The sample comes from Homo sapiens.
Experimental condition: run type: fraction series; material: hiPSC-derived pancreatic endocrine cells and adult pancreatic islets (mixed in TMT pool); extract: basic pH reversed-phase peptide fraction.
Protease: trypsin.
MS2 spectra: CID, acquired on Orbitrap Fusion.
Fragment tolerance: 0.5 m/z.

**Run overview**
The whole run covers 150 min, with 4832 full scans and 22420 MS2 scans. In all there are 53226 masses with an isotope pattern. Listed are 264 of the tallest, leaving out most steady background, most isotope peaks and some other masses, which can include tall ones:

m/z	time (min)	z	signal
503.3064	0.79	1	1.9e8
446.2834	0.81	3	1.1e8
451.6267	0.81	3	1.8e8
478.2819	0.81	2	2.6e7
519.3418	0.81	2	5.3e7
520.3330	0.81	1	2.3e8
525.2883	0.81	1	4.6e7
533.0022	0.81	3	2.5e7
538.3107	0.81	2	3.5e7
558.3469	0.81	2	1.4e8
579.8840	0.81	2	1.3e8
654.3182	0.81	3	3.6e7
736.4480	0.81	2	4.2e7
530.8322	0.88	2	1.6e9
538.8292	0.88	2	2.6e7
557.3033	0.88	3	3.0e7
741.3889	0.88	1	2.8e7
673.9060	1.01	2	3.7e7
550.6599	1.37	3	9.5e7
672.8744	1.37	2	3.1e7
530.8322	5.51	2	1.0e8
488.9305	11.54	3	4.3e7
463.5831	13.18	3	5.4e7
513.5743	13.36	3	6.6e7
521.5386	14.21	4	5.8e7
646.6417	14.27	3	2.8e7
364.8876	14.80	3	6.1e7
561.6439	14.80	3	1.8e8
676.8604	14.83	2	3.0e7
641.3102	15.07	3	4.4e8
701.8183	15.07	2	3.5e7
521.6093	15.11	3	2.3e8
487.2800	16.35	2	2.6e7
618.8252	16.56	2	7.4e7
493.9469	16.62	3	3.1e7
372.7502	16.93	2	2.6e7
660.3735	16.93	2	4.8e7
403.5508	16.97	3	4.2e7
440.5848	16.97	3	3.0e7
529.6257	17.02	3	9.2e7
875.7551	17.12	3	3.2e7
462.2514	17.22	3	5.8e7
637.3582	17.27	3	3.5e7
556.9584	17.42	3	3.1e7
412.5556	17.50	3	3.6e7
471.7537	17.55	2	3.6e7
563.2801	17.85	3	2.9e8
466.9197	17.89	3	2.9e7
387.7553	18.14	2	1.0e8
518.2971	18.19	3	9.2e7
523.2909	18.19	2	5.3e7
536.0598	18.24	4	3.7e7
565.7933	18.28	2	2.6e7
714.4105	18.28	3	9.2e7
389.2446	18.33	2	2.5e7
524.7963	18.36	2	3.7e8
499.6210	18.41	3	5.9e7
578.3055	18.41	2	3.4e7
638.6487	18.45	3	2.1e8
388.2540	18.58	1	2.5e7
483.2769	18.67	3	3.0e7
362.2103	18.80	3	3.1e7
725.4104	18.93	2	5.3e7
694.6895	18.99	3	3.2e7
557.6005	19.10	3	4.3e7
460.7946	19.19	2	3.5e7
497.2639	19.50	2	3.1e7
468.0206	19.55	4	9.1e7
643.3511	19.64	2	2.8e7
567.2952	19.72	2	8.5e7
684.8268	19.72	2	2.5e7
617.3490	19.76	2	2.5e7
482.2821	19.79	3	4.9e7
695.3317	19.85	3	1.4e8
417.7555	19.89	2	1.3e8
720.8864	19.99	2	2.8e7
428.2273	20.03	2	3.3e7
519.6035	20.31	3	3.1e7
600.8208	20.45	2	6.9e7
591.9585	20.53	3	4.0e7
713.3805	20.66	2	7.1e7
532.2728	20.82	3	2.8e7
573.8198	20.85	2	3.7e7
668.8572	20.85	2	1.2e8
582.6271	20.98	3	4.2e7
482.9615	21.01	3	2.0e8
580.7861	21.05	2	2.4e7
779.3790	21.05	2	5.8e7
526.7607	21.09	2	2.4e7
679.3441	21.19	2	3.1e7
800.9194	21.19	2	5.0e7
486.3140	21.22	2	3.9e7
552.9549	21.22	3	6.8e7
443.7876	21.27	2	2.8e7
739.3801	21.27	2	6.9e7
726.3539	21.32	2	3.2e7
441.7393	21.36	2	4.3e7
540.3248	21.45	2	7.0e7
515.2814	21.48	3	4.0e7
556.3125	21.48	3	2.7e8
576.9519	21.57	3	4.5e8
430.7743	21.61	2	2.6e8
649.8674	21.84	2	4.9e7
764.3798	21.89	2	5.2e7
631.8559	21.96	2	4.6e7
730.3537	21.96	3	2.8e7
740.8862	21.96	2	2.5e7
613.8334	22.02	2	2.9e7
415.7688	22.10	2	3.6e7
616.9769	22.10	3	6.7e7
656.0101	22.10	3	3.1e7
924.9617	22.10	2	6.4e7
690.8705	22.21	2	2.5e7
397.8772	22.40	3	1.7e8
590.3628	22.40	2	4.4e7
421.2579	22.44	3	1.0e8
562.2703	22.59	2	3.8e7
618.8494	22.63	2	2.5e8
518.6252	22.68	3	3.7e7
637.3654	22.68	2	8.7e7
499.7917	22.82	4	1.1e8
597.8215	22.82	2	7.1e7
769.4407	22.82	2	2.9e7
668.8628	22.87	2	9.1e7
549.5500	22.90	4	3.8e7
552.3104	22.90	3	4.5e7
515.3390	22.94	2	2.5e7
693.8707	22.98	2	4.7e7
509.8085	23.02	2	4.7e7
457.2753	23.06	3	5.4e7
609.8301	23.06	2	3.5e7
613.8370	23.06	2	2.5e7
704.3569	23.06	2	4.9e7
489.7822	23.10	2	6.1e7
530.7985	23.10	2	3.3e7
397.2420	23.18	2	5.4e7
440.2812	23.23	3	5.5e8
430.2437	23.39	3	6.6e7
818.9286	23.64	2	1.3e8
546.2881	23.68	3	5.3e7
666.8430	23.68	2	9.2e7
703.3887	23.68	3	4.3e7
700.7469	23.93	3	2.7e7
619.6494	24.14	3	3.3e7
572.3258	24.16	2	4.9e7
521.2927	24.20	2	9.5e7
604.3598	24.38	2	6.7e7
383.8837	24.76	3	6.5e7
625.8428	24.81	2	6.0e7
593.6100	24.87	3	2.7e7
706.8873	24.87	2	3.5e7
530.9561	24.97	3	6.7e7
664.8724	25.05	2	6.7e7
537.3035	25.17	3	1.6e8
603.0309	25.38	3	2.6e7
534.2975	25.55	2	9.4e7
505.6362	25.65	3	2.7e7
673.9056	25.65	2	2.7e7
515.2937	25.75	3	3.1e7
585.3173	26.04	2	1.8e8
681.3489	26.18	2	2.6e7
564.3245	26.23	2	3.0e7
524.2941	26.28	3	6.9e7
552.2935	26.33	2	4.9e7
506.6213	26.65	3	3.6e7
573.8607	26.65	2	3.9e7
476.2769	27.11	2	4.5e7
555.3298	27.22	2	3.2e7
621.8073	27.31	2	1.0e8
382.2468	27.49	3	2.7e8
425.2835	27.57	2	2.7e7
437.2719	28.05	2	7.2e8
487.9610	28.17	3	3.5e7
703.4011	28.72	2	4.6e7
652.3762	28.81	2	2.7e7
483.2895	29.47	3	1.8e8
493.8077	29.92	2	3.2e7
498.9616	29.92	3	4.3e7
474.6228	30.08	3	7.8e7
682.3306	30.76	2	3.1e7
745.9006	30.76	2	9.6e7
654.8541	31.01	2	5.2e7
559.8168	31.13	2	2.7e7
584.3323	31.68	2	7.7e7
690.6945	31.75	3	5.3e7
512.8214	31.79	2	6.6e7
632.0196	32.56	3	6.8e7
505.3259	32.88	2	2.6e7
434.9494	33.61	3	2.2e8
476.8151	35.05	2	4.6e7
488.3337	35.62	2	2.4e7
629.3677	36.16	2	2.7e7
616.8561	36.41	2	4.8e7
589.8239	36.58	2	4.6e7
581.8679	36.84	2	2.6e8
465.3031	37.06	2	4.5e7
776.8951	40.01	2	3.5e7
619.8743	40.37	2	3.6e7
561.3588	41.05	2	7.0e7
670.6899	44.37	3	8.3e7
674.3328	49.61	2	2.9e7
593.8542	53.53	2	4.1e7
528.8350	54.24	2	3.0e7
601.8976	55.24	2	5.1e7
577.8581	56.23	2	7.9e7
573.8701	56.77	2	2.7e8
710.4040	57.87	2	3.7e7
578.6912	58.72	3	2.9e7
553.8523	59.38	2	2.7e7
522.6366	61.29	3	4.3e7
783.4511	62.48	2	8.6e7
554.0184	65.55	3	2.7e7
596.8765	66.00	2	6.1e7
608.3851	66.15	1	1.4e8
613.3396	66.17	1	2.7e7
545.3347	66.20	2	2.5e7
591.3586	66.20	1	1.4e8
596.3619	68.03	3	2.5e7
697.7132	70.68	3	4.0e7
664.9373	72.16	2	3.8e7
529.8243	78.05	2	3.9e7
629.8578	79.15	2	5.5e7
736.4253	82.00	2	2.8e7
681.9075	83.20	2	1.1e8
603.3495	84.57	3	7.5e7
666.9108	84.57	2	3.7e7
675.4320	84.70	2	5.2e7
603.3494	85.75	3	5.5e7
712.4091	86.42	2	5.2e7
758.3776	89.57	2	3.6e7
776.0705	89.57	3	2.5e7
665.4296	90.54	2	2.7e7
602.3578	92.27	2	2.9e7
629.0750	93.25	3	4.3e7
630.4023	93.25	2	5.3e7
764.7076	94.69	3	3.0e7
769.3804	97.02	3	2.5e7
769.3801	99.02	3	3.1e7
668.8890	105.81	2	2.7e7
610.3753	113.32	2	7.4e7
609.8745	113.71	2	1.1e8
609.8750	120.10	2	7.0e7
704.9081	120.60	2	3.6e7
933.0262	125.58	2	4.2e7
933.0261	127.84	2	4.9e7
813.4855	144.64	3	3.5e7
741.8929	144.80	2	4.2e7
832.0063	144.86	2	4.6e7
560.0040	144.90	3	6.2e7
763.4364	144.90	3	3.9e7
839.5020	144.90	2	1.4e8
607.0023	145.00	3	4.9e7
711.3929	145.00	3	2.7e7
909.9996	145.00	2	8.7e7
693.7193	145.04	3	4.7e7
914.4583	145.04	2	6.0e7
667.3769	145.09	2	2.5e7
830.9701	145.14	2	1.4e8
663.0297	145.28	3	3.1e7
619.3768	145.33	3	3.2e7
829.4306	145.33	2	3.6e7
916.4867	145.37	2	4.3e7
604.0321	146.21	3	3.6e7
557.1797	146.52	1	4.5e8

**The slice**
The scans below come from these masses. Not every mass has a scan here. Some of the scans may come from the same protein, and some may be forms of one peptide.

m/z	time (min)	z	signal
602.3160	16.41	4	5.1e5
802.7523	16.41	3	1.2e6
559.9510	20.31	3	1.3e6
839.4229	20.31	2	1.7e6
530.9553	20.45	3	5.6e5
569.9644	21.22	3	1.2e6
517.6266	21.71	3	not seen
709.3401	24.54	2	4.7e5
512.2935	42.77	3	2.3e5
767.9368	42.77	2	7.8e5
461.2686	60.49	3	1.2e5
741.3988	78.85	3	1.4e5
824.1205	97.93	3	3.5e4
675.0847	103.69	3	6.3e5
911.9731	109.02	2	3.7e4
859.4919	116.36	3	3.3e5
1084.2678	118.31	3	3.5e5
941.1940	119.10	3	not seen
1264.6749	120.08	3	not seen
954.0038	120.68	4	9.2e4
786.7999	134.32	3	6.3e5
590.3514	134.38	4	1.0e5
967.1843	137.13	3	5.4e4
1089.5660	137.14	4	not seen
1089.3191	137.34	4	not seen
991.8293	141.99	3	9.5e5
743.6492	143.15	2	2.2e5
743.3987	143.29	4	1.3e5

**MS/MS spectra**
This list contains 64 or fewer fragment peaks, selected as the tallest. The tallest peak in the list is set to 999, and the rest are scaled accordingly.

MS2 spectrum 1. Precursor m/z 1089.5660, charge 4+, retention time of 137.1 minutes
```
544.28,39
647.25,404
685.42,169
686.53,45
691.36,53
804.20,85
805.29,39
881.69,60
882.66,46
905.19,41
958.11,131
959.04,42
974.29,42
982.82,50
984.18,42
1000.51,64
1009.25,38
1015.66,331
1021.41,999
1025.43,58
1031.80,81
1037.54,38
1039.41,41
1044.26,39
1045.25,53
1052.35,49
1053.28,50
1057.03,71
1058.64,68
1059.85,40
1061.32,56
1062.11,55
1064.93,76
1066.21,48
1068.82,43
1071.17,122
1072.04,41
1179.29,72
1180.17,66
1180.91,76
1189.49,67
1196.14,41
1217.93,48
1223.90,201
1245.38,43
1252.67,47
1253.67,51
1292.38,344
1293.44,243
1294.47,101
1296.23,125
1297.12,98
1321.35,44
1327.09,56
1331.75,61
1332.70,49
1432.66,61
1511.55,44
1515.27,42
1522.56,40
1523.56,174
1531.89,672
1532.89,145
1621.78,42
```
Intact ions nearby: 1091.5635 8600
Peak identities:
ion	m/z
y4	685.42
y14 2+	1015.66
y18 2+	1252.67
y19 2+ +S	1296.23
y24 3+	1021.41
b3 +[+229.1629]-NAE	544.28
b5 +FL	804.20
b6 +T	905.19
b8 +C[+57.0215]N	1179.29
b9 +I	1292.38
b17 2+	1039.41
y4 13C	686.53
b5 13C	805.29
b8 13C	1180.17
b9 13C	1293.44
Leading candidate: [+229.1629]-NAEFLTC[+57.0215]NIPTSNASNNM[+15.9949]VTTEK[+229.1629]VENGQEPVIK[+229.1629] with an M+2 precursor
P(correct): 0.80
Other candidates: [+229.1629]-NAEFLTC[+57.0215]NIPTSN[+0.9840]ASNNM[+15.9949]VTTEK[+229.1629]VENGQEPVIK[+229.1629] with an M+1 precursor [0.05]; another sequence or form [0.15]
Deamidation and a 13C precursor both add about 1 Da.
Protein: Double-stranded RNA-specific adenosine deaminase (ADAR, P55265)

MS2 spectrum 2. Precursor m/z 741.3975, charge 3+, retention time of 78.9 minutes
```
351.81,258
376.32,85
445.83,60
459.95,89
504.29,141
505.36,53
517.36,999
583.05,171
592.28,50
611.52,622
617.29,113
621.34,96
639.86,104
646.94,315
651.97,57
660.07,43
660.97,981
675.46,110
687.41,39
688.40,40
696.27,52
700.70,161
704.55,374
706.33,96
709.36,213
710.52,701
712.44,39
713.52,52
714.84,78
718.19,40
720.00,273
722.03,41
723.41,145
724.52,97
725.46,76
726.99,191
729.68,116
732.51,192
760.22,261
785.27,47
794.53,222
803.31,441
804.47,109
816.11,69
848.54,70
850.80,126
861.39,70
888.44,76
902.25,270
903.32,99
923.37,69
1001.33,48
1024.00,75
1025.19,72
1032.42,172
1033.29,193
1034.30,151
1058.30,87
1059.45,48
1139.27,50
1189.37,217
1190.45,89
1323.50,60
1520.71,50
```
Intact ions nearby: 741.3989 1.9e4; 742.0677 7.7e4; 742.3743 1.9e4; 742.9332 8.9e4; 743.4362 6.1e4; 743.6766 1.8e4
Peak identities:
ion	m/z
y5	504.29
y6 +L	617.29
y7 +S	704.55
y9 +VV	902.25
y10 +V	1001.33
y11 +G	1058.30
y12 +M	1189.37
y15 +SED	1520.71
b2 2+ +[+229.1629]-K[+229.1629]D	351.81
b4 2+ +SE	459.95
b5 +D	1033.29
b5 2+	517.36
b6 2+ +M	583.05
b7 2+ +G	611.52
b8 2+ +V	660.97
b9 2+ +V	710.52
b10 2+ +V	760.22
b13 2+ +SLG	888.44
y8-H2O	785.27
b11-H2O 2+	794.53
b12-H2O 2+	850.80
y8 or b11 2+	803.31
y5 13C	505.36
y9 13C	903.32
b5 13C	1034.30
y11 13C	1059.45
y12 13C	1190.45
Leading candidate: [+229.1629]-K[+229.1629]DSEDMGVVVSLGTGNR
P(correct): 0.99
Other candidates: none
Protein: Double-stranded RNA-specific adenosine deaminase (ADAR, P55265)

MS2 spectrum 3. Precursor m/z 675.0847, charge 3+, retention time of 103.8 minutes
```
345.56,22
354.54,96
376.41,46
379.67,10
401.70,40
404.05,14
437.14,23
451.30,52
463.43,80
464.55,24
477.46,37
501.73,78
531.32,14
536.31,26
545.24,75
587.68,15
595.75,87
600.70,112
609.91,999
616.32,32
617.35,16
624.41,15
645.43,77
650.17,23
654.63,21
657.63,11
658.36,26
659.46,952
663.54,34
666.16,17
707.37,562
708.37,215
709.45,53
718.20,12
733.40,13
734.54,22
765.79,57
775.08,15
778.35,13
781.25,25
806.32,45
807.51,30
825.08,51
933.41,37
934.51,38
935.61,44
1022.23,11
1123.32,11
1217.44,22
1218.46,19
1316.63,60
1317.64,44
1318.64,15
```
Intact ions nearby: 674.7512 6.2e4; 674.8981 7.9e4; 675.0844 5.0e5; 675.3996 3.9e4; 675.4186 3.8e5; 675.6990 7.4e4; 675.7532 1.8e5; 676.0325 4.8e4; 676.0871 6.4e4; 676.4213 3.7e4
Peak identities:
ion	m/z
y1 +K[+229.1629]	376.41
y2 +S	463.43
y4 +PF	707.37
y4 2+	354.54
y5 +V	806.32
y6 +E	935.61
b8	1316.63
b10 2+ +PF	781.25
b7-H2O 2+ or b7-NH3 2+	600.70
y2 13C	464.55
y4 13C	708.37
y5 13C	807.51
b8 13C	1317.64
Leading candidate: [+229.1629]-K[+229.1629]ITVTSEVPFSK[+229.1629]
P(correct): 0.99
Other candidates: none
Protein: Large ribosomal subunit protein eL22 (RPL22, P35268)

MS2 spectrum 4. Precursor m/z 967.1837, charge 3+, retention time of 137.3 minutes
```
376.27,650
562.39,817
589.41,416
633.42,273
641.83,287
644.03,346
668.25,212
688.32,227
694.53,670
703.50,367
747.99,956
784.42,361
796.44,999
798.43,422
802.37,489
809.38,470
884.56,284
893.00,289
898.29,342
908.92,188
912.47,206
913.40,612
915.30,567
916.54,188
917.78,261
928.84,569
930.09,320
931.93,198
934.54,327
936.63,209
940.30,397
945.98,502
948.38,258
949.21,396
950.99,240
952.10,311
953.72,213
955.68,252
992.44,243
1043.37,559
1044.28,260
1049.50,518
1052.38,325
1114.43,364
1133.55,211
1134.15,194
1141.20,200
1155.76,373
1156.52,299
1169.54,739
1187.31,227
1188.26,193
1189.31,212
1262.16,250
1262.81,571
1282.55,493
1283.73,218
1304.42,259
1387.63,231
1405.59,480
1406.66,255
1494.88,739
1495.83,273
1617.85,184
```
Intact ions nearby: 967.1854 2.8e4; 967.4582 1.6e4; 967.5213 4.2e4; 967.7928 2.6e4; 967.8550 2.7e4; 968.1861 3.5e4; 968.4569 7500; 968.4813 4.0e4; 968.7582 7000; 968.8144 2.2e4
Peak identities:
ion	m/z
y1 +K[+229.1629]	376.27
y3 +NV	589.41
y4 +V	688.32
y5 +N	802.37
y6 +L	915.30
y8 +GA	1043.37
y9 +A	1114.43
y11 +PA	1282.55
y11 2+	641.83
y13 +PD	1494.88
y13 2+	747.99
y14 2+ +T	798.43
y18 2+	1052.38
b4	668.25
b5 +Q	796.44
b9	1304.42
b10 +T	1405.59
b10 2+	703.50
b12 +PD	1617.85
b12 2+	809.38
b15 2+ +PAA	928.84
b18 2+ +GAL	1049.50
b20 2+ +NV	1155.76
b22 2+ +NV	1262.81
y5-H2O	784.42
b10-H2O	1387.63
b14-H2O 2+	884.56
b16-H2O 2+	948.38
y8 13C	1044.28
y11 13C	1283.73
b10 13C	1406.66
y13 13C	1495.83
Leading candidate: [+229.1629]-SHDVQPFTYTPDPAAGALNVNVK[+229.1629]
P(correct): 0.99
Other candidates: none
Protein: a variant or close relative of Nuclear factor of activated T-cells 5 (NFAT5, O94916)

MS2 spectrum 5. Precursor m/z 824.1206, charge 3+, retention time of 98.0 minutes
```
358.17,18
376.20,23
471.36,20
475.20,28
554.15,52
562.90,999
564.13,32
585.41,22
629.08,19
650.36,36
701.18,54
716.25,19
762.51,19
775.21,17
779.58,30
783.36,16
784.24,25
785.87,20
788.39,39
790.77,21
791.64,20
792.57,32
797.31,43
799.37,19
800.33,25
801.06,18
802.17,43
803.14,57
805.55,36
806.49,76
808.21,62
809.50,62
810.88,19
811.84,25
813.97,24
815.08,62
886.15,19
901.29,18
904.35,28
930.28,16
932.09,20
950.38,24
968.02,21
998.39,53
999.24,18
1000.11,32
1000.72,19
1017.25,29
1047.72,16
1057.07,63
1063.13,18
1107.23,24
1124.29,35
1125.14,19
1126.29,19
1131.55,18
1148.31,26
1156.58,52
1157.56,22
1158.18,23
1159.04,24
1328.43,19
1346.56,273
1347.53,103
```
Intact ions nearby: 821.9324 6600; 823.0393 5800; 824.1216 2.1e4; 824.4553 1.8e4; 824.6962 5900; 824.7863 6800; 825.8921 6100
Peak identities:
ion	m/z
y4	475.20
y6 +PE	701.18
y10 2+	562.90
y20 2+	1057.07
b2 +[+229.1629]-QL	471.36
b7	904.35
b11	1346.56
b17 2+	998.39
y7-NH3	797.31
b6-NH3	800.33
b11 13C	1347.53
Leading candidate: [+229.1629]-QLGTSTSILTDPGRIPEQATR
P(correct): 0.98
Other candidates: none
Protein: Carbohydrate-responsive element-binding protein (MLXIPL, Q9NP71)

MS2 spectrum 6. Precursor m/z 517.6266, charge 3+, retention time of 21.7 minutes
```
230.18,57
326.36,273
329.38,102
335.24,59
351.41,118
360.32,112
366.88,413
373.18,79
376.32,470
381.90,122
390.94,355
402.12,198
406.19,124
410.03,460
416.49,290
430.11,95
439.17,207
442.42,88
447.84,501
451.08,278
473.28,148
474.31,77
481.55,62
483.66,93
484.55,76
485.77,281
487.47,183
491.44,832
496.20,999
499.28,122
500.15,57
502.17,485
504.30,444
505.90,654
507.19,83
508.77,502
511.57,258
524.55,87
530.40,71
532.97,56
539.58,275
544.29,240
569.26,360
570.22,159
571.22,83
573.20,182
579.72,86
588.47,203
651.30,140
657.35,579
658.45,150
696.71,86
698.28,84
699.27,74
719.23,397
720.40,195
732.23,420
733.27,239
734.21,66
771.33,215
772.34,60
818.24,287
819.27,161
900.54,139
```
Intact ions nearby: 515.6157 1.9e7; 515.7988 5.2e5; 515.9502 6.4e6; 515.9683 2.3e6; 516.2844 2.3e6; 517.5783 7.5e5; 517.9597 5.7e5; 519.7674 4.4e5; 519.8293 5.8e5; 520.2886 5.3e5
Peak identities:
ion	m/z
y1 +K[+229.1629]	376.32
y2 +Q	504.30
y3 +M[+15.9949]	651.30
y3 2+	326.36
y4 2+ +E	390.94
y5 2+ +N	447.84
b3 +[+229.1629]-SQV	544.29
b4 +I	657.35
b4 2+	329.38
b5 +N	771.33
b6 +E	900.54
b7 2+ +M[+15.9949]	524.55
b8 2+ +Q	588.47
p-H2O 3+	511.57
b4 13C	658.45
b5 13C	772.34
Leading candidate: [+229.1629]-SQVINEM[+15.9949]QK[+229.1629]
P(correct): 0.99
Other candidates: none
Protein: Autophagy protein 5 (ATG5, Q9H1Y0)

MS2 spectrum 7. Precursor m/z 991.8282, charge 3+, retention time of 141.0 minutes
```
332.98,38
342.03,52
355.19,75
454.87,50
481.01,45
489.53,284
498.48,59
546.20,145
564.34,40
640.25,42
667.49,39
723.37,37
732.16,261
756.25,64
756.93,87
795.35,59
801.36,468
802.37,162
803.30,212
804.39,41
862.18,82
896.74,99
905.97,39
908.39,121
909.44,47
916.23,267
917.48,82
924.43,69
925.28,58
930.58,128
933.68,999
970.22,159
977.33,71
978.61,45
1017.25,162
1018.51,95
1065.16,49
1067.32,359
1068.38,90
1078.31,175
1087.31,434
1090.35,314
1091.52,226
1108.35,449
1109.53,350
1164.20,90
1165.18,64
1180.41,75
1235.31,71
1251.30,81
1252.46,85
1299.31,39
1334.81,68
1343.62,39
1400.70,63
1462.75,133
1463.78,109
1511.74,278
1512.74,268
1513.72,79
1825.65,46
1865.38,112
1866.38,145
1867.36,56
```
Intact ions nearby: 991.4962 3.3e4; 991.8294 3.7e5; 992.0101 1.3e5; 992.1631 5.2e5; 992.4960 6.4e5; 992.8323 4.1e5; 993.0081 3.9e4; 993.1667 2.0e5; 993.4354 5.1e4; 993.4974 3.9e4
Peak identities:
ion	m/z
y7	801.36
y8 +E	930.58
y9 +S	1017.25
y10 +F	1164.20
y11 +S	1251.30
y13 +PY	1511.74
y13 2+	756.25
y16 2+ +PQE	933.68
y19 2+ +LSL	1090.35
b2 +[+229.1629]-NH	481.01
b5 +NSL	795.35
b6 +L	908.39
b6 2+	454.87
b7 2+ +S	498.48
b8 +L	1108.35
b10 2+ +PQ	667.49
b11 +E	1462.75
b11 2+	732.16
b13 2+ +PY	862.18
b17 2+	1087.31
b20 2+ +PAQ	1235.31
b21 2+ +Q	1299.31
b22 2+ +A	1334.81
y16-H2O 2+	924.43
b7-H2O	977.33
b15-H2O 2+	970.22
b14-H2O 2+ or b14-NH3 2+	896.74
b17-H2O 2+ or b17-NH3 2+	1078.31
y7 13C	802.37
b6 13C	909.44
b8 13C	1109.53
y10 13C	1165.18
b11 13C	1463.78
y13 13C	1512.74
Leading candidate: [+229.1629]-NHNSLLSLPQEPYSFSEPAQQAMR
P(correct): 0.99
Other candidates: none
Protein: Lysosomal alpha-glucosidase (GAA, P10253)

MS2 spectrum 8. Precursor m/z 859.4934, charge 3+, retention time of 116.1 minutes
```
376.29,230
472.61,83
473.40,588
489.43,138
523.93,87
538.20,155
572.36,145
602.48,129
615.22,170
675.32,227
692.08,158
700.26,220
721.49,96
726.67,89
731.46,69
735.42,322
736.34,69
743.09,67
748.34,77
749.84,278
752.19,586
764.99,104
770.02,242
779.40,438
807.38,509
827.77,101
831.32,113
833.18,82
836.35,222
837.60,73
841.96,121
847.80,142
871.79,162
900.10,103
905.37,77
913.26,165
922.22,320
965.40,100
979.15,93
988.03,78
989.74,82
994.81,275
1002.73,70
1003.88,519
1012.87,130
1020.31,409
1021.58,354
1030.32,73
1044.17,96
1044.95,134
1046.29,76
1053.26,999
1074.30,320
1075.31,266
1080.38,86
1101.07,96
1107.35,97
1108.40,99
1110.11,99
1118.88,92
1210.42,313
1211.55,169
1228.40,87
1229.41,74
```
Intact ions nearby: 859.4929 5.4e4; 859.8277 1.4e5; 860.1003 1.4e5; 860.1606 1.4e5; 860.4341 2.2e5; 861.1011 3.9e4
Peak identities:
ion	m/z
y1 +K[+229.1629]	376.29
y2 +L	489.43
y3 +L	602.48
y5 +SF	836.35
y7 +PS	1020.31
y8 +S	1107.35
y13 2+	752.19
y17 2+	1053.26
y18 2+ +L	1110.11
b6	1074.30
b8 +PG	1228.40
b10 2+ +PG	692.08
b11 2+ +S	735.42
b12 2+ +S	779.40
b13 2+ +P	827.77
b16 2+ +SSF	988.03
y4-H2O	731.46
b18 2+ or y18-H2O 2+	1101.07
b6 13C	1075.31
b8 13C	1229.41
Leading candidate: [+229.1629]-QLR[+28.0313]YQQPGPGSSPSSFLLK[+229.1629]
P(correct): 0.80
Other candidates: another sequence or form [0.20]
Protein: Double-stranded RNA-specific adenosine deaminase (ADAR, P55265), if the peptide is right

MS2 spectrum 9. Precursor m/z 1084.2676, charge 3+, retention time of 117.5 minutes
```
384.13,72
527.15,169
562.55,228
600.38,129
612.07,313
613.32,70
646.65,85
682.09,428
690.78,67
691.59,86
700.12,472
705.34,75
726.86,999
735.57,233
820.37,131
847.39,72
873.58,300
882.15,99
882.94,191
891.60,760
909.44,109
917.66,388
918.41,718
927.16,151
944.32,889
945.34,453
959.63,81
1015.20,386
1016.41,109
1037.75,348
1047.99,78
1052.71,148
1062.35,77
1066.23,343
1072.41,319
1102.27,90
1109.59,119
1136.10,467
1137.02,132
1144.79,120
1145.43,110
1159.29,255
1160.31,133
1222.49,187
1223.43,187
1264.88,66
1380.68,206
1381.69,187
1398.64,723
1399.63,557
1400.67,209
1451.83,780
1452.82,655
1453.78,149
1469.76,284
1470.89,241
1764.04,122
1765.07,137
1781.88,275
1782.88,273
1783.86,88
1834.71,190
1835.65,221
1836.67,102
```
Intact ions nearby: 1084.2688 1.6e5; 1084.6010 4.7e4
Peak identities: no ion series assigned
Leading candidate: unknown

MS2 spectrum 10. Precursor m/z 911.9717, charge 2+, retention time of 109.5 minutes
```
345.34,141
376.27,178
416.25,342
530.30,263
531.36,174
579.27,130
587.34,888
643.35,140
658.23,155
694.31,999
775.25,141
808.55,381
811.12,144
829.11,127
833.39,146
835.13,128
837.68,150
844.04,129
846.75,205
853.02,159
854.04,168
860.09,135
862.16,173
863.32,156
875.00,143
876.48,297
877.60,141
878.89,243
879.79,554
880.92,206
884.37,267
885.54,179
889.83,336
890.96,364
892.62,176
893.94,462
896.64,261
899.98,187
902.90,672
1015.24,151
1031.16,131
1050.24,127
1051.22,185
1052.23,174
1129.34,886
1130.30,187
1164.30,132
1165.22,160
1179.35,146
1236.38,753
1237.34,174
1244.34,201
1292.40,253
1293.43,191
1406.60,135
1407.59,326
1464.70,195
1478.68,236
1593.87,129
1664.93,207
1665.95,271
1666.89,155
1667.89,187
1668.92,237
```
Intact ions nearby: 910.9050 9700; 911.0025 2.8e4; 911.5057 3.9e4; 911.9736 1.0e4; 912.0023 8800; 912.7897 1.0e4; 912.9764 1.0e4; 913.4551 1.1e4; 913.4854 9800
Peak identities:
ion	m/z
y5	587.34
y10	1129.34
y11 +D	1244.34
y12 +Y	1407.59
y13 +A	1478.68
b1 +[+229.1629]-D	345.34
b2 +A	416.25
b3 +Y	579.27
b4 +D	694.31
b5 +N	808.55
b9	1236.38
b11 +VE	1464.70
p-H2O 2+	902.90
y10 13C	1130.30
b9 13C	1237.34
Leading candidate: [+229.1629]-DAYDNVTLDVELAR
P(correct): 0.99
Other candidates: none
Protein: Proline dehydrogenase 1, mitochondrial (PRODH, O43272)

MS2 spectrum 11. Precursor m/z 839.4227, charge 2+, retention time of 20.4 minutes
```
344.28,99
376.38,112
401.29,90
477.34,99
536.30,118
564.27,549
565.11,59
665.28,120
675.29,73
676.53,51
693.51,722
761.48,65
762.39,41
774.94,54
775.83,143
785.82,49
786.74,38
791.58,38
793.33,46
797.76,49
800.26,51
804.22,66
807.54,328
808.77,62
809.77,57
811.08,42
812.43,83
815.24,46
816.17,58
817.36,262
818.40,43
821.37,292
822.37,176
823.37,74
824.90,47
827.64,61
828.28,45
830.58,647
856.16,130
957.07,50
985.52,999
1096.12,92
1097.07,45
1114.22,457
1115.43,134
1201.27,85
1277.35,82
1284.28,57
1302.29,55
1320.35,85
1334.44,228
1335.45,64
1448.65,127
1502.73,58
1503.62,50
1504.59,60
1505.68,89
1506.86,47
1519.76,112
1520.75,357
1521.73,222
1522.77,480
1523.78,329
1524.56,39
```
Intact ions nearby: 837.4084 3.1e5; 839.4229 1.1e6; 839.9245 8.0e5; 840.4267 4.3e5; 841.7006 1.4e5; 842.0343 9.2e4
Peak identities:
ion	m/z
y1 +K[+229.1629]	376.38
y2 +T	477.34
y6	985.52
y8 +YE	1277.35
y9 +G	1334.44
b1 +[+229.1629]-N	344.28
b2 +G	401.29
b5 +YEY	856.16
b8 +EES	1201.27
a3	536.30
a4	665.28
y3 or b3	564.27
y4 or b4	693.51
y7 or b7	1114.22
p-H2O 2+	830.58
y9 13C	1335.45
Leading candidate: [+229.1629]-NGYEYEESTK[+229.1629]
P(correct): 0.99
Other candidates: none
Protein: WD repeat and HMG-box DNA-binding protein 1 (WDHD1, O75717)

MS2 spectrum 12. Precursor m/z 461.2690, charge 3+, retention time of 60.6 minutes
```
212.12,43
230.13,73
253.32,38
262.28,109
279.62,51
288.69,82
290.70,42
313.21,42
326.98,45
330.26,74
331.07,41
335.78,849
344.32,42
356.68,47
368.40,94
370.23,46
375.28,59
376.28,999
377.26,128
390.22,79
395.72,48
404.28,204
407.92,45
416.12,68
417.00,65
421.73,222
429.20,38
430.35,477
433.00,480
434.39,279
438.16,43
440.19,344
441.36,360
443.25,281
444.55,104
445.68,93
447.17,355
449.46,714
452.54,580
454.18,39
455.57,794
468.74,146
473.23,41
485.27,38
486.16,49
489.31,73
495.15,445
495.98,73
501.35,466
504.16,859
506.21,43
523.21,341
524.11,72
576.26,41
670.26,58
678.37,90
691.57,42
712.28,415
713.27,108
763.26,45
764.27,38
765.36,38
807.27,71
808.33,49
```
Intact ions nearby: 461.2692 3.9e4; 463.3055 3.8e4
Peak identities:
ion	m/z
y1 +K[+229.1629]	376.28
y2 +M[+15.9949]	523.21
y2 2+	262.28
y3 +F	670.26
y3 2+	335.78
y5 2+ +PN	441.36
b3 +[+229.1629]-GIT	501.35
b5 +PN	712.28
b6 2+ +F	430.35
b7 2+ +M[+15.9949]	504.16
b6-H2O 2+ or b6-NH3 2+	421.73
p-H2O 3+	455.57
y1 13C	377.26
y2 13C	524.11
b5 13C	713.27
Leading candidate: [+229.1629]-GITPNFM[+15.9949]K[+229.1629]
P(correct): 0.95
Other candidates: none
Protein: Mitochondrial adenyl nucleotide antiporter SLC25A24 (SLC25A24, Q6NUK1)

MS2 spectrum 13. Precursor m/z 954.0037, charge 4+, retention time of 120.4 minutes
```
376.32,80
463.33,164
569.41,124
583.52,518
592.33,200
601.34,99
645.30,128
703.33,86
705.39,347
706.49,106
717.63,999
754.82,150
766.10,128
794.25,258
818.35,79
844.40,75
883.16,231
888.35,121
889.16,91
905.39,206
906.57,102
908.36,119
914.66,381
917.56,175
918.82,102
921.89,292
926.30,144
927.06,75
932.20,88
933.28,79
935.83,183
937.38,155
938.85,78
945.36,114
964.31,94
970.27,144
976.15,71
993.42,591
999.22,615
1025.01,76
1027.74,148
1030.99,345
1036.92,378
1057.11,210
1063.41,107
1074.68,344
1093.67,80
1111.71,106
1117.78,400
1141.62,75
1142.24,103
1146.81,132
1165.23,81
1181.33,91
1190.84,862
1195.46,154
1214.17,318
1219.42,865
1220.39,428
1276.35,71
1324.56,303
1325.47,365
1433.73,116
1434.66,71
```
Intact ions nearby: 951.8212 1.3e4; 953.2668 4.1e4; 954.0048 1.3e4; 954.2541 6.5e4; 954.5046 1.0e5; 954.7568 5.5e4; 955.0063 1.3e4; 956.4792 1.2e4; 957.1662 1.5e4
Peak identities: no ion series assigned
Leading candidate: no peptide assigned

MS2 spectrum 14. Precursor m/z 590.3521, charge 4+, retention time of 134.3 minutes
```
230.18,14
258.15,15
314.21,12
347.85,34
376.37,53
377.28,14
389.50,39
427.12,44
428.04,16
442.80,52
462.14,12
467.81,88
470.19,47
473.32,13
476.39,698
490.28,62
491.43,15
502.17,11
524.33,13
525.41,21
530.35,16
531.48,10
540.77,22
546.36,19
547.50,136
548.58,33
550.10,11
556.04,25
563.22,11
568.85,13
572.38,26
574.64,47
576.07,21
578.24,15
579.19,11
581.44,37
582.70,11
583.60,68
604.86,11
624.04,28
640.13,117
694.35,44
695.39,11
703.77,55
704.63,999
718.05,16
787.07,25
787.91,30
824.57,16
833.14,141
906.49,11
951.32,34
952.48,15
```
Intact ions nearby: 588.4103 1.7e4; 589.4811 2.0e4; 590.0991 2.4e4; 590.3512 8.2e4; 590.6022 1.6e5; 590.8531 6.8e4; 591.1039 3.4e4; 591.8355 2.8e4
Peak identities:
ion	m/z
y1 +K[+229.1629]	376.37
y2 +N	490.28
y3 +G	547.50
y4 +F	694.35
y4 2+	347.85
y6 +PC[+57.0215]	951.32
y6 2+	476.39
y7 2+ +E	540.77
b4 2+	442.80
b7 2+ +PIA	583.60
b8 2+ +L	640.13
b9 2+ +E	704.63
b11 2+ +PC[+57.0215]	833.14
y1 13C	377.28
y2 13C	491.43
y3 13C	548.58
y4 13C	695.39
y6 13C	952.48
Leading candidate: [+229.1629]-TVPK[+229.1629]PIALEPC[+57.0215]FGNK[+229.1629]
P(correct): 0.99
Other candidates: none
Protein: Attractin (ATRN, O75882)

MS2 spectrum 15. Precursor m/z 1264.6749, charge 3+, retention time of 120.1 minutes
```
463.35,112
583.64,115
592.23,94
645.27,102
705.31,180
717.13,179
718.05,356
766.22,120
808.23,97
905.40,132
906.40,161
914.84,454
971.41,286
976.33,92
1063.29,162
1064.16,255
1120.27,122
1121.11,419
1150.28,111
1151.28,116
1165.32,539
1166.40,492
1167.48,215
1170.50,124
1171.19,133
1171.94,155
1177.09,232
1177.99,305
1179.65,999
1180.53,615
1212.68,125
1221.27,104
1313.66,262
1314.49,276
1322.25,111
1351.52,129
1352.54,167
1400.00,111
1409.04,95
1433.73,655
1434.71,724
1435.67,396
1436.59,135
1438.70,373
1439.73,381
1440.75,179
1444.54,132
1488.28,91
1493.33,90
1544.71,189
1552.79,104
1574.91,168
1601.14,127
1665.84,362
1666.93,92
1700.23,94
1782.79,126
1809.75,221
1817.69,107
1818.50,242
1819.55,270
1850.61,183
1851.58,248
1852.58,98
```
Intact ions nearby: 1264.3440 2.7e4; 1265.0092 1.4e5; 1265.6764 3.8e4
Peak identities:
ion	m/z
y2 +SK[+229.1629]	463.35
y3 +E	592.23
y4 +L	705.31
y6 +SI	905.40
y7 +A	976.33
y11	1351.52
y12 +S	1438.70
y14 +NI	1665.84
y21 2+	1179.65
y24 2+ +PGN[+0.9840]	1314.49
b4	645.27
b5 +Y	808.23
b6 +K[+229.1629]	1165.32
b6 2+	583.64
b9 +PGN[+0.9840]	1434.71
b9 2+	718.05
b13 2+	914.84
b14 2+ +I	971.41
b16 2+ +GQ	1064.16
b17 2+ +N	1121.11
b18 2+ +I	1177.99
b19 2+ +S	1221.27
b23 2+	1409.04
b24 2+ +A	1444.54
b26 2+ +SI	1544.71
b27 2+ +L	1601.14
b6 13C	1166.40
b9 13C	1435.67
y12 13C	1439.73
y14 13C	1666.93
Leading candidate: [+229.1629]-TGQEYK[+229.1629]PGN[+0.9840]PPAEIGQNISSNSSASILESK[+229.1629]
P(correct): 0.85
Other candidates: another sequence or form [0.15]
Protein: Bifunctional glutamate/proline--tRNA ligase (EPRS1, P07814)

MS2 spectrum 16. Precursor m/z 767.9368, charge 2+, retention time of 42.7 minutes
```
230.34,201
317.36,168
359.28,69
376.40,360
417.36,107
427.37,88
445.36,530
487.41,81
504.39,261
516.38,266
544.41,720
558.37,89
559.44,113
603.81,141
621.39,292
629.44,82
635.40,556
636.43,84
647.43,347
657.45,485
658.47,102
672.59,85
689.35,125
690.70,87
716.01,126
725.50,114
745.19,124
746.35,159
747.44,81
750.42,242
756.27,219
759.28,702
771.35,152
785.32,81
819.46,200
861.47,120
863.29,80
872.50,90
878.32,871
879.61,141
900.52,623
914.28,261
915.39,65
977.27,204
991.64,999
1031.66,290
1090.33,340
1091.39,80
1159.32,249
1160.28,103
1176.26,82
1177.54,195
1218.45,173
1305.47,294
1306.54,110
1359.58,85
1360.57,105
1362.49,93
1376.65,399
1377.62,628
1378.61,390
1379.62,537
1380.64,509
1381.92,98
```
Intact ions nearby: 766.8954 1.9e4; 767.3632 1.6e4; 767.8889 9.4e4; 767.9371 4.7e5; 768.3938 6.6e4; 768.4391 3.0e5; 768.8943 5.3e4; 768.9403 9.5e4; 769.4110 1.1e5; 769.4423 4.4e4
Against scan 6, this peptide measures about 16.00 Da lighter. Recurring here: scan 6's b3, b4, b5, b6, y1 and y2. Shifted by that mass: scan 6's y3 to 635.40.
Peak identities:
ion	m/z
y1 +K[+229.1629]	376.40
y2 +Q	504.39
y3 +M	635.40
y5 +NE	878.32
y6 +I	991.64
y7 +V	1090.33
b1 +[+229.1629]-S	317.36
b2 +Q	445.36
b3 +V	544.41
b4 +I	657.45
b5 +N	771.35
b6 +E	900.52
b7 +M	1031.66
y1-NH3	359.28
y5-NH3	861.47
b2-H2O	427.37
a2	417.36
a3	516.38
y2-NH3 or y6-H2O 2+	487.41
p-H2O 2+	759.28
y3 13C	636.43
b4 13C	658.47
y7 13C	1091.39
Leading candidate: [+229.1629]-SQVINEMQK[+229.1629]
P(correct): 0.99
Other candidates: none
Protein: Autophagy protein 5 (ATG5, Q9H1Y0)

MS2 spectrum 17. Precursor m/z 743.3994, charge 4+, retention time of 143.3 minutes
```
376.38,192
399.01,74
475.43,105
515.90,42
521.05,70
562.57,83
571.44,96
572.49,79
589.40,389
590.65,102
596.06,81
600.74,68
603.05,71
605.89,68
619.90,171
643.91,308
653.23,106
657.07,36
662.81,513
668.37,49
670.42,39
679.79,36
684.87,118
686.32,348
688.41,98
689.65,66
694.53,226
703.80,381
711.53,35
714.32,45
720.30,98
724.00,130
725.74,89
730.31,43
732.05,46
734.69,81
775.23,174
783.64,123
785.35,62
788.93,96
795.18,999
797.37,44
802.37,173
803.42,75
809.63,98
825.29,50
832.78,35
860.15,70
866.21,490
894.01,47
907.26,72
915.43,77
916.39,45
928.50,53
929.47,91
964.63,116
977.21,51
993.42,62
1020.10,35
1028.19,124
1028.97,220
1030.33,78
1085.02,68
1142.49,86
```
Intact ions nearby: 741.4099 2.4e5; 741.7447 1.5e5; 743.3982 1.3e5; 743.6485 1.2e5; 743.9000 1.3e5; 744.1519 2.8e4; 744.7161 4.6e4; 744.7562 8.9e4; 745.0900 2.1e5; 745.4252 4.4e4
Peak identities:
ion	m/z
y1 +K[+229.1629]	376.38
y2 +V	475.43
y3 +N	589.40
y4 +V	688.41
y5 +N	802.37
y14 2+	783.64
b4	668.37
b9 2+	653.23
b10 2+ +T	703.80
b12 2+ +PD	809.63
b16 2+	964.63
b18 2+ +GA	1028.97
b19 2+ +L	1085.02
b20 2+ +N	1142.49
y4-H2O	670.42
b8 2+ or y3-H2O	571.44
y5 13C	803.42
Leading candidate: [+229.1629]-SHDVQPFTYTPDPAAAGALNVNVK[+229.1629]
P(correct): 0.99
Other candidates: none
Protein: Nuclear factor of activated T-cells 5 (NFAT5, O94916)

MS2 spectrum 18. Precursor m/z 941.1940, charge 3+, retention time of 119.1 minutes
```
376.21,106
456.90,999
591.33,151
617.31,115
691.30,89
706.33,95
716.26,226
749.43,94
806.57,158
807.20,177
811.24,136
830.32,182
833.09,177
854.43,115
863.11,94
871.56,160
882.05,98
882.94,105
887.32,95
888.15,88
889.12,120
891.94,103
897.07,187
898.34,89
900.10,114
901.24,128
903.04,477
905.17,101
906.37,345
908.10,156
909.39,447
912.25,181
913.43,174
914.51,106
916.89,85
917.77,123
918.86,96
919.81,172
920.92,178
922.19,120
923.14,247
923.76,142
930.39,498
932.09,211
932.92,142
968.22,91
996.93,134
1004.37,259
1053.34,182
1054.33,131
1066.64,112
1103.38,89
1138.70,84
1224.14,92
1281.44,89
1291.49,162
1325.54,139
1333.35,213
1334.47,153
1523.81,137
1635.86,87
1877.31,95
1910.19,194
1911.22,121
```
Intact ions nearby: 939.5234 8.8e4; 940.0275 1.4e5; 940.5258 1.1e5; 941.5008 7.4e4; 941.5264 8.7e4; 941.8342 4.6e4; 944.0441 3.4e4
Peak identities:
ion	m/z
y1 +K[+229.1629]	376.21
y4 +AGI	617.31
y14 2+	996.93
b6	830.32
b11 2+	833.09
b12 2+ +V	882.94
b14 2+ +NE	1004.37
b17 2+ +VVA	1138.70
b19 2+ +GI	1224.14
y5 or b9 2+	716.26
b13-H2O 2+ or y13-H2O 2+	930.39
b16 2+ or y16 2+	1103.38
Leading candidate: [+229.1629]-SQGNVDNK[+229.1629]EYAVNEVVAGIK[+229.1629]
P(correct): 0.90
Other candidates: none
Protein: Mortality factor 4-like protein 2 (MORF4L2, Q15014)

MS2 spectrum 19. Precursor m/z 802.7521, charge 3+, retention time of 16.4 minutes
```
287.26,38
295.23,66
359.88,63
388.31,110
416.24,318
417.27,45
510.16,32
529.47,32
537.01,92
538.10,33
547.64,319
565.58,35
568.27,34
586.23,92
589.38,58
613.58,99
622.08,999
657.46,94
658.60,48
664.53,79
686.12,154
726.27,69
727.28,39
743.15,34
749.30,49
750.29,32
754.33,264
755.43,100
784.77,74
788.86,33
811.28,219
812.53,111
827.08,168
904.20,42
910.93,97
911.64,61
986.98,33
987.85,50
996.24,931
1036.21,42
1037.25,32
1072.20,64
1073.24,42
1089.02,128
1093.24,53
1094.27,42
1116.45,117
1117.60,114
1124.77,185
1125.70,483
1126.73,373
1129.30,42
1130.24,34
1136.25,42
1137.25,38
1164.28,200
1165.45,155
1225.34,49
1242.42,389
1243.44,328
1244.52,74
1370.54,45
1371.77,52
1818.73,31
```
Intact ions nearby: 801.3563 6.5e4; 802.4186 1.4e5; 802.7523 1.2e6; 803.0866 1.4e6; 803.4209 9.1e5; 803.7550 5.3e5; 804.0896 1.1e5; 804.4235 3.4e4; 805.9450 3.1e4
Peak identities:
ion	m/z
y3 +GK[+229.1629]R	589.38
y3 2+	295.23
y4 2+ +E	359.88
y10	1242.42
y10 2+	622.08
y14 2+	811.28
y19 2+	996.24
y19 3+	664.53
b1 +[+229.1629]-G	287.26
b2 +E	416.24
b5 +PGS	657.46
b20 2+	1116.45
y19-H2O 2+	986.98
a2	388.31
y13-H2O 2+ or y13-NH3 2+	754.33
b2 13C	417.27
b5 13C	658.60
y10 13C	1243.44
Leading candidate: [+229.1629]-GEPGSAGPQGPPGPSGEEGK[+229.1629]R
P(correct): 0.98
Other candidates: none
Protein: Collagen alpha-2(I) chain (COL1A2, P08123)

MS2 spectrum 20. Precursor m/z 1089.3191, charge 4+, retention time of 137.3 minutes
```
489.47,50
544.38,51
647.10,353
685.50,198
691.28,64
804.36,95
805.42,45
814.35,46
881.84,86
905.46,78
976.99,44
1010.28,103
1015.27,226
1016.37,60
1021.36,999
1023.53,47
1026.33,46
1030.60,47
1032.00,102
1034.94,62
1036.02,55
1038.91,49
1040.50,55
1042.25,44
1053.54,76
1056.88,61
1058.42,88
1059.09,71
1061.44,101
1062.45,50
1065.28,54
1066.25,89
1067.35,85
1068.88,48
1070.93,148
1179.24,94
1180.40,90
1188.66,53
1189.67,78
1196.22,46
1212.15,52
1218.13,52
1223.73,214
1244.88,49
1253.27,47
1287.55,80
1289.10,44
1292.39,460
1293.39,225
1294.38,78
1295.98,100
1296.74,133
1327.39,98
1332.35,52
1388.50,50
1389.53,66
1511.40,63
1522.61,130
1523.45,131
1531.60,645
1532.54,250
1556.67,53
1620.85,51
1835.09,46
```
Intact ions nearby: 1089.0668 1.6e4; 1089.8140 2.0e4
Peak identities:
ion	m/z
y4	685.50
y5 +E	814.35
y17 2+	1196.22
y18 2+ +N	1253.27
y19 2+ +S	1296.74
y20 2+ +A	1332.35
y24 2+	1531.60
y24 3+	1021.36
b4	691.28
b5 +L	804.36
b6 +T	905.46
b7 +C[+57.0215]	1065.28
b8 +N	1179.24
b9 +I	1292.39
b9 2+	647.10
b10 +P	1389.53
b14 2+	881.84
b25 2+	1620.85
b29 2+	1835.09
y19-H2O 2+	1287.55
y24-H2O 2+	1522.61
b5 13C	805.42
b9 13C	1293.39
Leading candidate: [+229.1629]-NAEFLTC[+57.0215]NIPTSNASNNM[+15.9949]VTTEK[+229.1629]VEN[+0.9840]GQEPVIK[+229.1629]
P(correct): 0.35
Other candidates: [+229.1629]-NAEFLTC[+57.0215]NIPTSNASNNM[+15.9949]VTTEK[+229.1629]VENGQEPVIK[+229.1629] with an M+1 precursor [0.25]; [+229.1629]-NAEFLTC[+57.0215]NIPTSNASNN[+0.9840]M[+15.9949]VTTEK[+229.1629]VENGQEPVIK[+229.1629] [0.15]; [+229.1629]-NAEFLTC[+57.0215]NIPTSNASN[+0.9840]NM[+15.9949]VTTEK[+229.1629]VENGQEPVIK[+229.1629] [0.05]; another sequence or form [0.20]
Deamidation and a 13C precursor both add about 1 Da.
Protein: Double-stranded RNA-specific adenosine deaminase (ADAR, P55265)

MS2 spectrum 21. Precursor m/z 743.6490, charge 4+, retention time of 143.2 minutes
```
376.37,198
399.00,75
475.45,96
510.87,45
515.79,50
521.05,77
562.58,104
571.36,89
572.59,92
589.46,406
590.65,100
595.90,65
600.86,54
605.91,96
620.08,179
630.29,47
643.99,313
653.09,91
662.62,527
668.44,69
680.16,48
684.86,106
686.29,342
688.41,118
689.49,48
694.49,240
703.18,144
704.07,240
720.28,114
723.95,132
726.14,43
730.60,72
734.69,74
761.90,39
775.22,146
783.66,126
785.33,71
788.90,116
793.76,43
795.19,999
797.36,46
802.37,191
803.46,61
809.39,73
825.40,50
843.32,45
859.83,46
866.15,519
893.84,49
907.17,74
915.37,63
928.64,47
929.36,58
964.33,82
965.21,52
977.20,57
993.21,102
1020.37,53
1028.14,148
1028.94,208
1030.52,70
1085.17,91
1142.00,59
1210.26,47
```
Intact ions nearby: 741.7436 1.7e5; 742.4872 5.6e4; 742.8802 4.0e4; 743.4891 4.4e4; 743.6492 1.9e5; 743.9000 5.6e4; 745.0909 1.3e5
Peak identities:
ion	m/z
y1 +K[+229.1629]	376.37
y2 +V	475.45
y3 +N	589.46
y4 +V	688.41
y14 2+	783.66
b4	668.44
b9 2+	653.09
b12 2+ +TPD	809.39
b17 2+	993.21
b18 2+ +A	1028.94
b19 2+ +L	1085.17
b8 2+ or y3-H2O	571.36
y3 13C	590.65
y4 13C	689.49
Leading candidate: [+229.1629]-SHDVQPFTYTPDPAAAGALNVNVK[+229.1629] with an M+1 precursor
P(correct): 0.98
Other candidates: none
Protein: Nuclear factor of activated T-cells 5 (NFAT5, O94916)

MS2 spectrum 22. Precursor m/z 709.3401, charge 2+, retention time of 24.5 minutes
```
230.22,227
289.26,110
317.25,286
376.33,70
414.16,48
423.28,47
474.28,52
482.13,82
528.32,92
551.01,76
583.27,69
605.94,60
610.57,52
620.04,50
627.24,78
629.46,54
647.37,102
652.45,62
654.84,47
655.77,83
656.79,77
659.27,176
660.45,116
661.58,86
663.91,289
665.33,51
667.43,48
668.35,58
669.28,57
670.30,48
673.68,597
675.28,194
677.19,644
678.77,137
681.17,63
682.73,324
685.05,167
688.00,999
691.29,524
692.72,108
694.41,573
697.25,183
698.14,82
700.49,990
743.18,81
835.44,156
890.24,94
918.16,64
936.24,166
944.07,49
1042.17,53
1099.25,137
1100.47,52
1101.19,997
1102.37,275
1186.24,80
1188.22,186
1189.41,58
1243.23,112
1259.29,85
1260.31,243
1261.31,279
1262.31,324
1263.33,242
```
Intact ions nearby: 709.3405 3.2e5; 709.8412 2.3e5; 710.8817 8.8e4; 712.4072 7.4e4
Peak identities:
ion	m/z
y4	482.13
y5 +T	583.27
y6 +C[+57.0215]	743.18
y7 +F	890.24
y9 +PN	1101.19
b1 +[+229.1629]-S	317.25
b2 +P	414.16
b3 +N	528.32
b4 +F	675.28
b5 +C[+57.0215]	835.44
b6 +T	936.24
b7 +Y	1099.25
b8 +S	1186.24
b9 +G	1243.23
b6-H2O	918.16
a1	289.26
a4	647.37
p-H2O 2+	700.49
y9 13C	1102.37
Leading candidate: [+229.1629]-SPNFC[+57.0215]TYSGR
P(correct): 0.99
Other candidates: none
Protein: Proto-oncogene Wnt-1 (WNT1, P04628)

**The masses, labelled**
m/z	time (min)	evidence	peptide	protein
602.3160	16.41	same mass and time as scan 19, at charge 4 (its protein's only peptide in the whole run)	[+229.1629]-GEPGSAGPQGPPGPSGEEGK[+229.1629]R	COL1A2 (rests on one peptide)
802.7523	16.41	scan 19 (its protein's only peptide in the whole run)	[+229.1629]-GEPGSAGPQGPPGPSGEEGK[+229.1629]R	COL1A2 (rests on one peptide)
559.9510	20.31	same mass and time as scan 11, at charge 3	[+229.1629]-NGYEYEESTK[+229.1629]	WDHD1
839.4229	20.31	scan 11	[+229.1629]-NGYEYEESTK[+229.1629]	WDHD1
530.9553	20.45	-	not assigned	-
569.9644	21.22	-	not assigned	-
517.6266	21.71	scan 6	[+229.1629]-SQVINEM[+15.9949]QK[+229.1629]	ATG5
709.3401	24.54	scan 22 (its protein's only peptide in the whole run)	[+229.1629]-SPNFC[+57.0215]TYSGR	WNT1 (rests on one peptide)
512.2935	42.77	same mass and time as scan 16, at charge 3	[+229.1629]-SQVINEMQK[+229.1629]	ATG5
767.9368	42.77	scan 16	[+229.1629]-SQVINEMQK[+229.1629]	ATG5
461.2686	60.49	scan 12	[+229.1629]-GITPNFM[+15.9949]K[+229.1629]	SLC25A24
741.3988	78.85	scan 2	[+229.1629]-K[+229.1629]DSEDMGVVVSLGTGNR	ADAR
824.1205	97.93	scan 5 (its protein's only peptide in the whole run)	[+229.1629]-QLGTSTSILTDPGRIPEQATR	MLXIPL (rests on one peptide)
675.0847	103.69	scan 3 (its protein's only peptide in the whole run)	[+229.1629]-K[+229.1629]ITVTSEVPFSK[+229.1629]	RPL22 (rests on one peptide)
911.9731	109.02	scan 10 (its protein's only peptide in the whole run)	[+229.1629]-DAYDNVTLDVELAR	PRODH (rests on one peptide)
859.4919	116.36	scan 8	[+229.1629]-QLR[+28.0313]YQQPGPGSSPSSFLLK[+229.1629] (uncertain)	ADAR, if the peptide is right
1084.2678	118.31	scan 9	not assigned	-
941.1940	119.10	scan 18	[+229.1629]-SQGNVDNK[+229.1629]EYAVNEVVAGIK[+229.1629]	MORF4L2
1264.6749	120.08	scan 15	[+229.1629]-TGQEYK[+229.1629]PGN[+0.9840]PPAEIGQNISSNSSASILESK[+229.1629]	EPRS1
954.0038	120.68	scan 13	not assigned	-
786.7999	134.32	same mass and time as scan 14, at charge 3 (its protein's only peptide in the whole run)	[+229.1629]-TVPK[+229.1629]PIALEPC[+57.0215]FGNK[+229.1629]	ATRN (rests on one peptide)
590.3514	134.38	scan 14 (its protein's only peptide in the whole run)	[+229.1629]-TVPK[+229.1629]PIALEPC[+57.0215]FGNK[+229.1629]	ATRN (rests on one peptide)
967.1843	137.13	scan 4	[+229.1629]-SHDVQPFTYTPDPAAGALNVNVK[+229.1629]	a variant or close relative of NFAT5
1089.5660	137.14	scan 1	[+229.1629]-NAEFLTC[+57.0215]NIPTSNASNNM[+15.9949]VTTEK[+229.1629]VENGQEPVIK[+229.1629] with an M+2 precursor (uncertain)	ADAR
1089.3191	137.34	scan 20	[+229.1629]-NAEFLTC[+57.0215]NIPTSNASNNM[+15.9949]VTTEK[+229.1629]VEN[+0.9840]GQEPVIK[+229.1629] (uncertain)	ADAR
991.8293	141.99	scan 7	[+229.1629]-NHNSLLSLPQEPYSFSEPAQQAMR	GAA
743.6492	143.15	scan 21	[+229.1629]-SHDVQPFTYTPDPAAAGALNVNVK[+229.1629] with an M+1 precursor	NFAT5
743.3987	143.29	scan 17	[+229.1629]-SHDVQPFTYTPDPAAAGALNVNVK[+229.1629]	NFAT5

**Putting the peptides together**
- Scans 1, 2 and 20: 2 peptides of Double-stranded RNA-specific adenosine deaminase (ADAR, P55265). These scans cover residues 386-418 and 876-892 of its 1226 residues. Scan 8 may belong here too.
- Scans 4, 17 and 21: 2 peptides of Nuclear factor of activated T-cells 5 (NFAT5, O94916) or of its close relatives.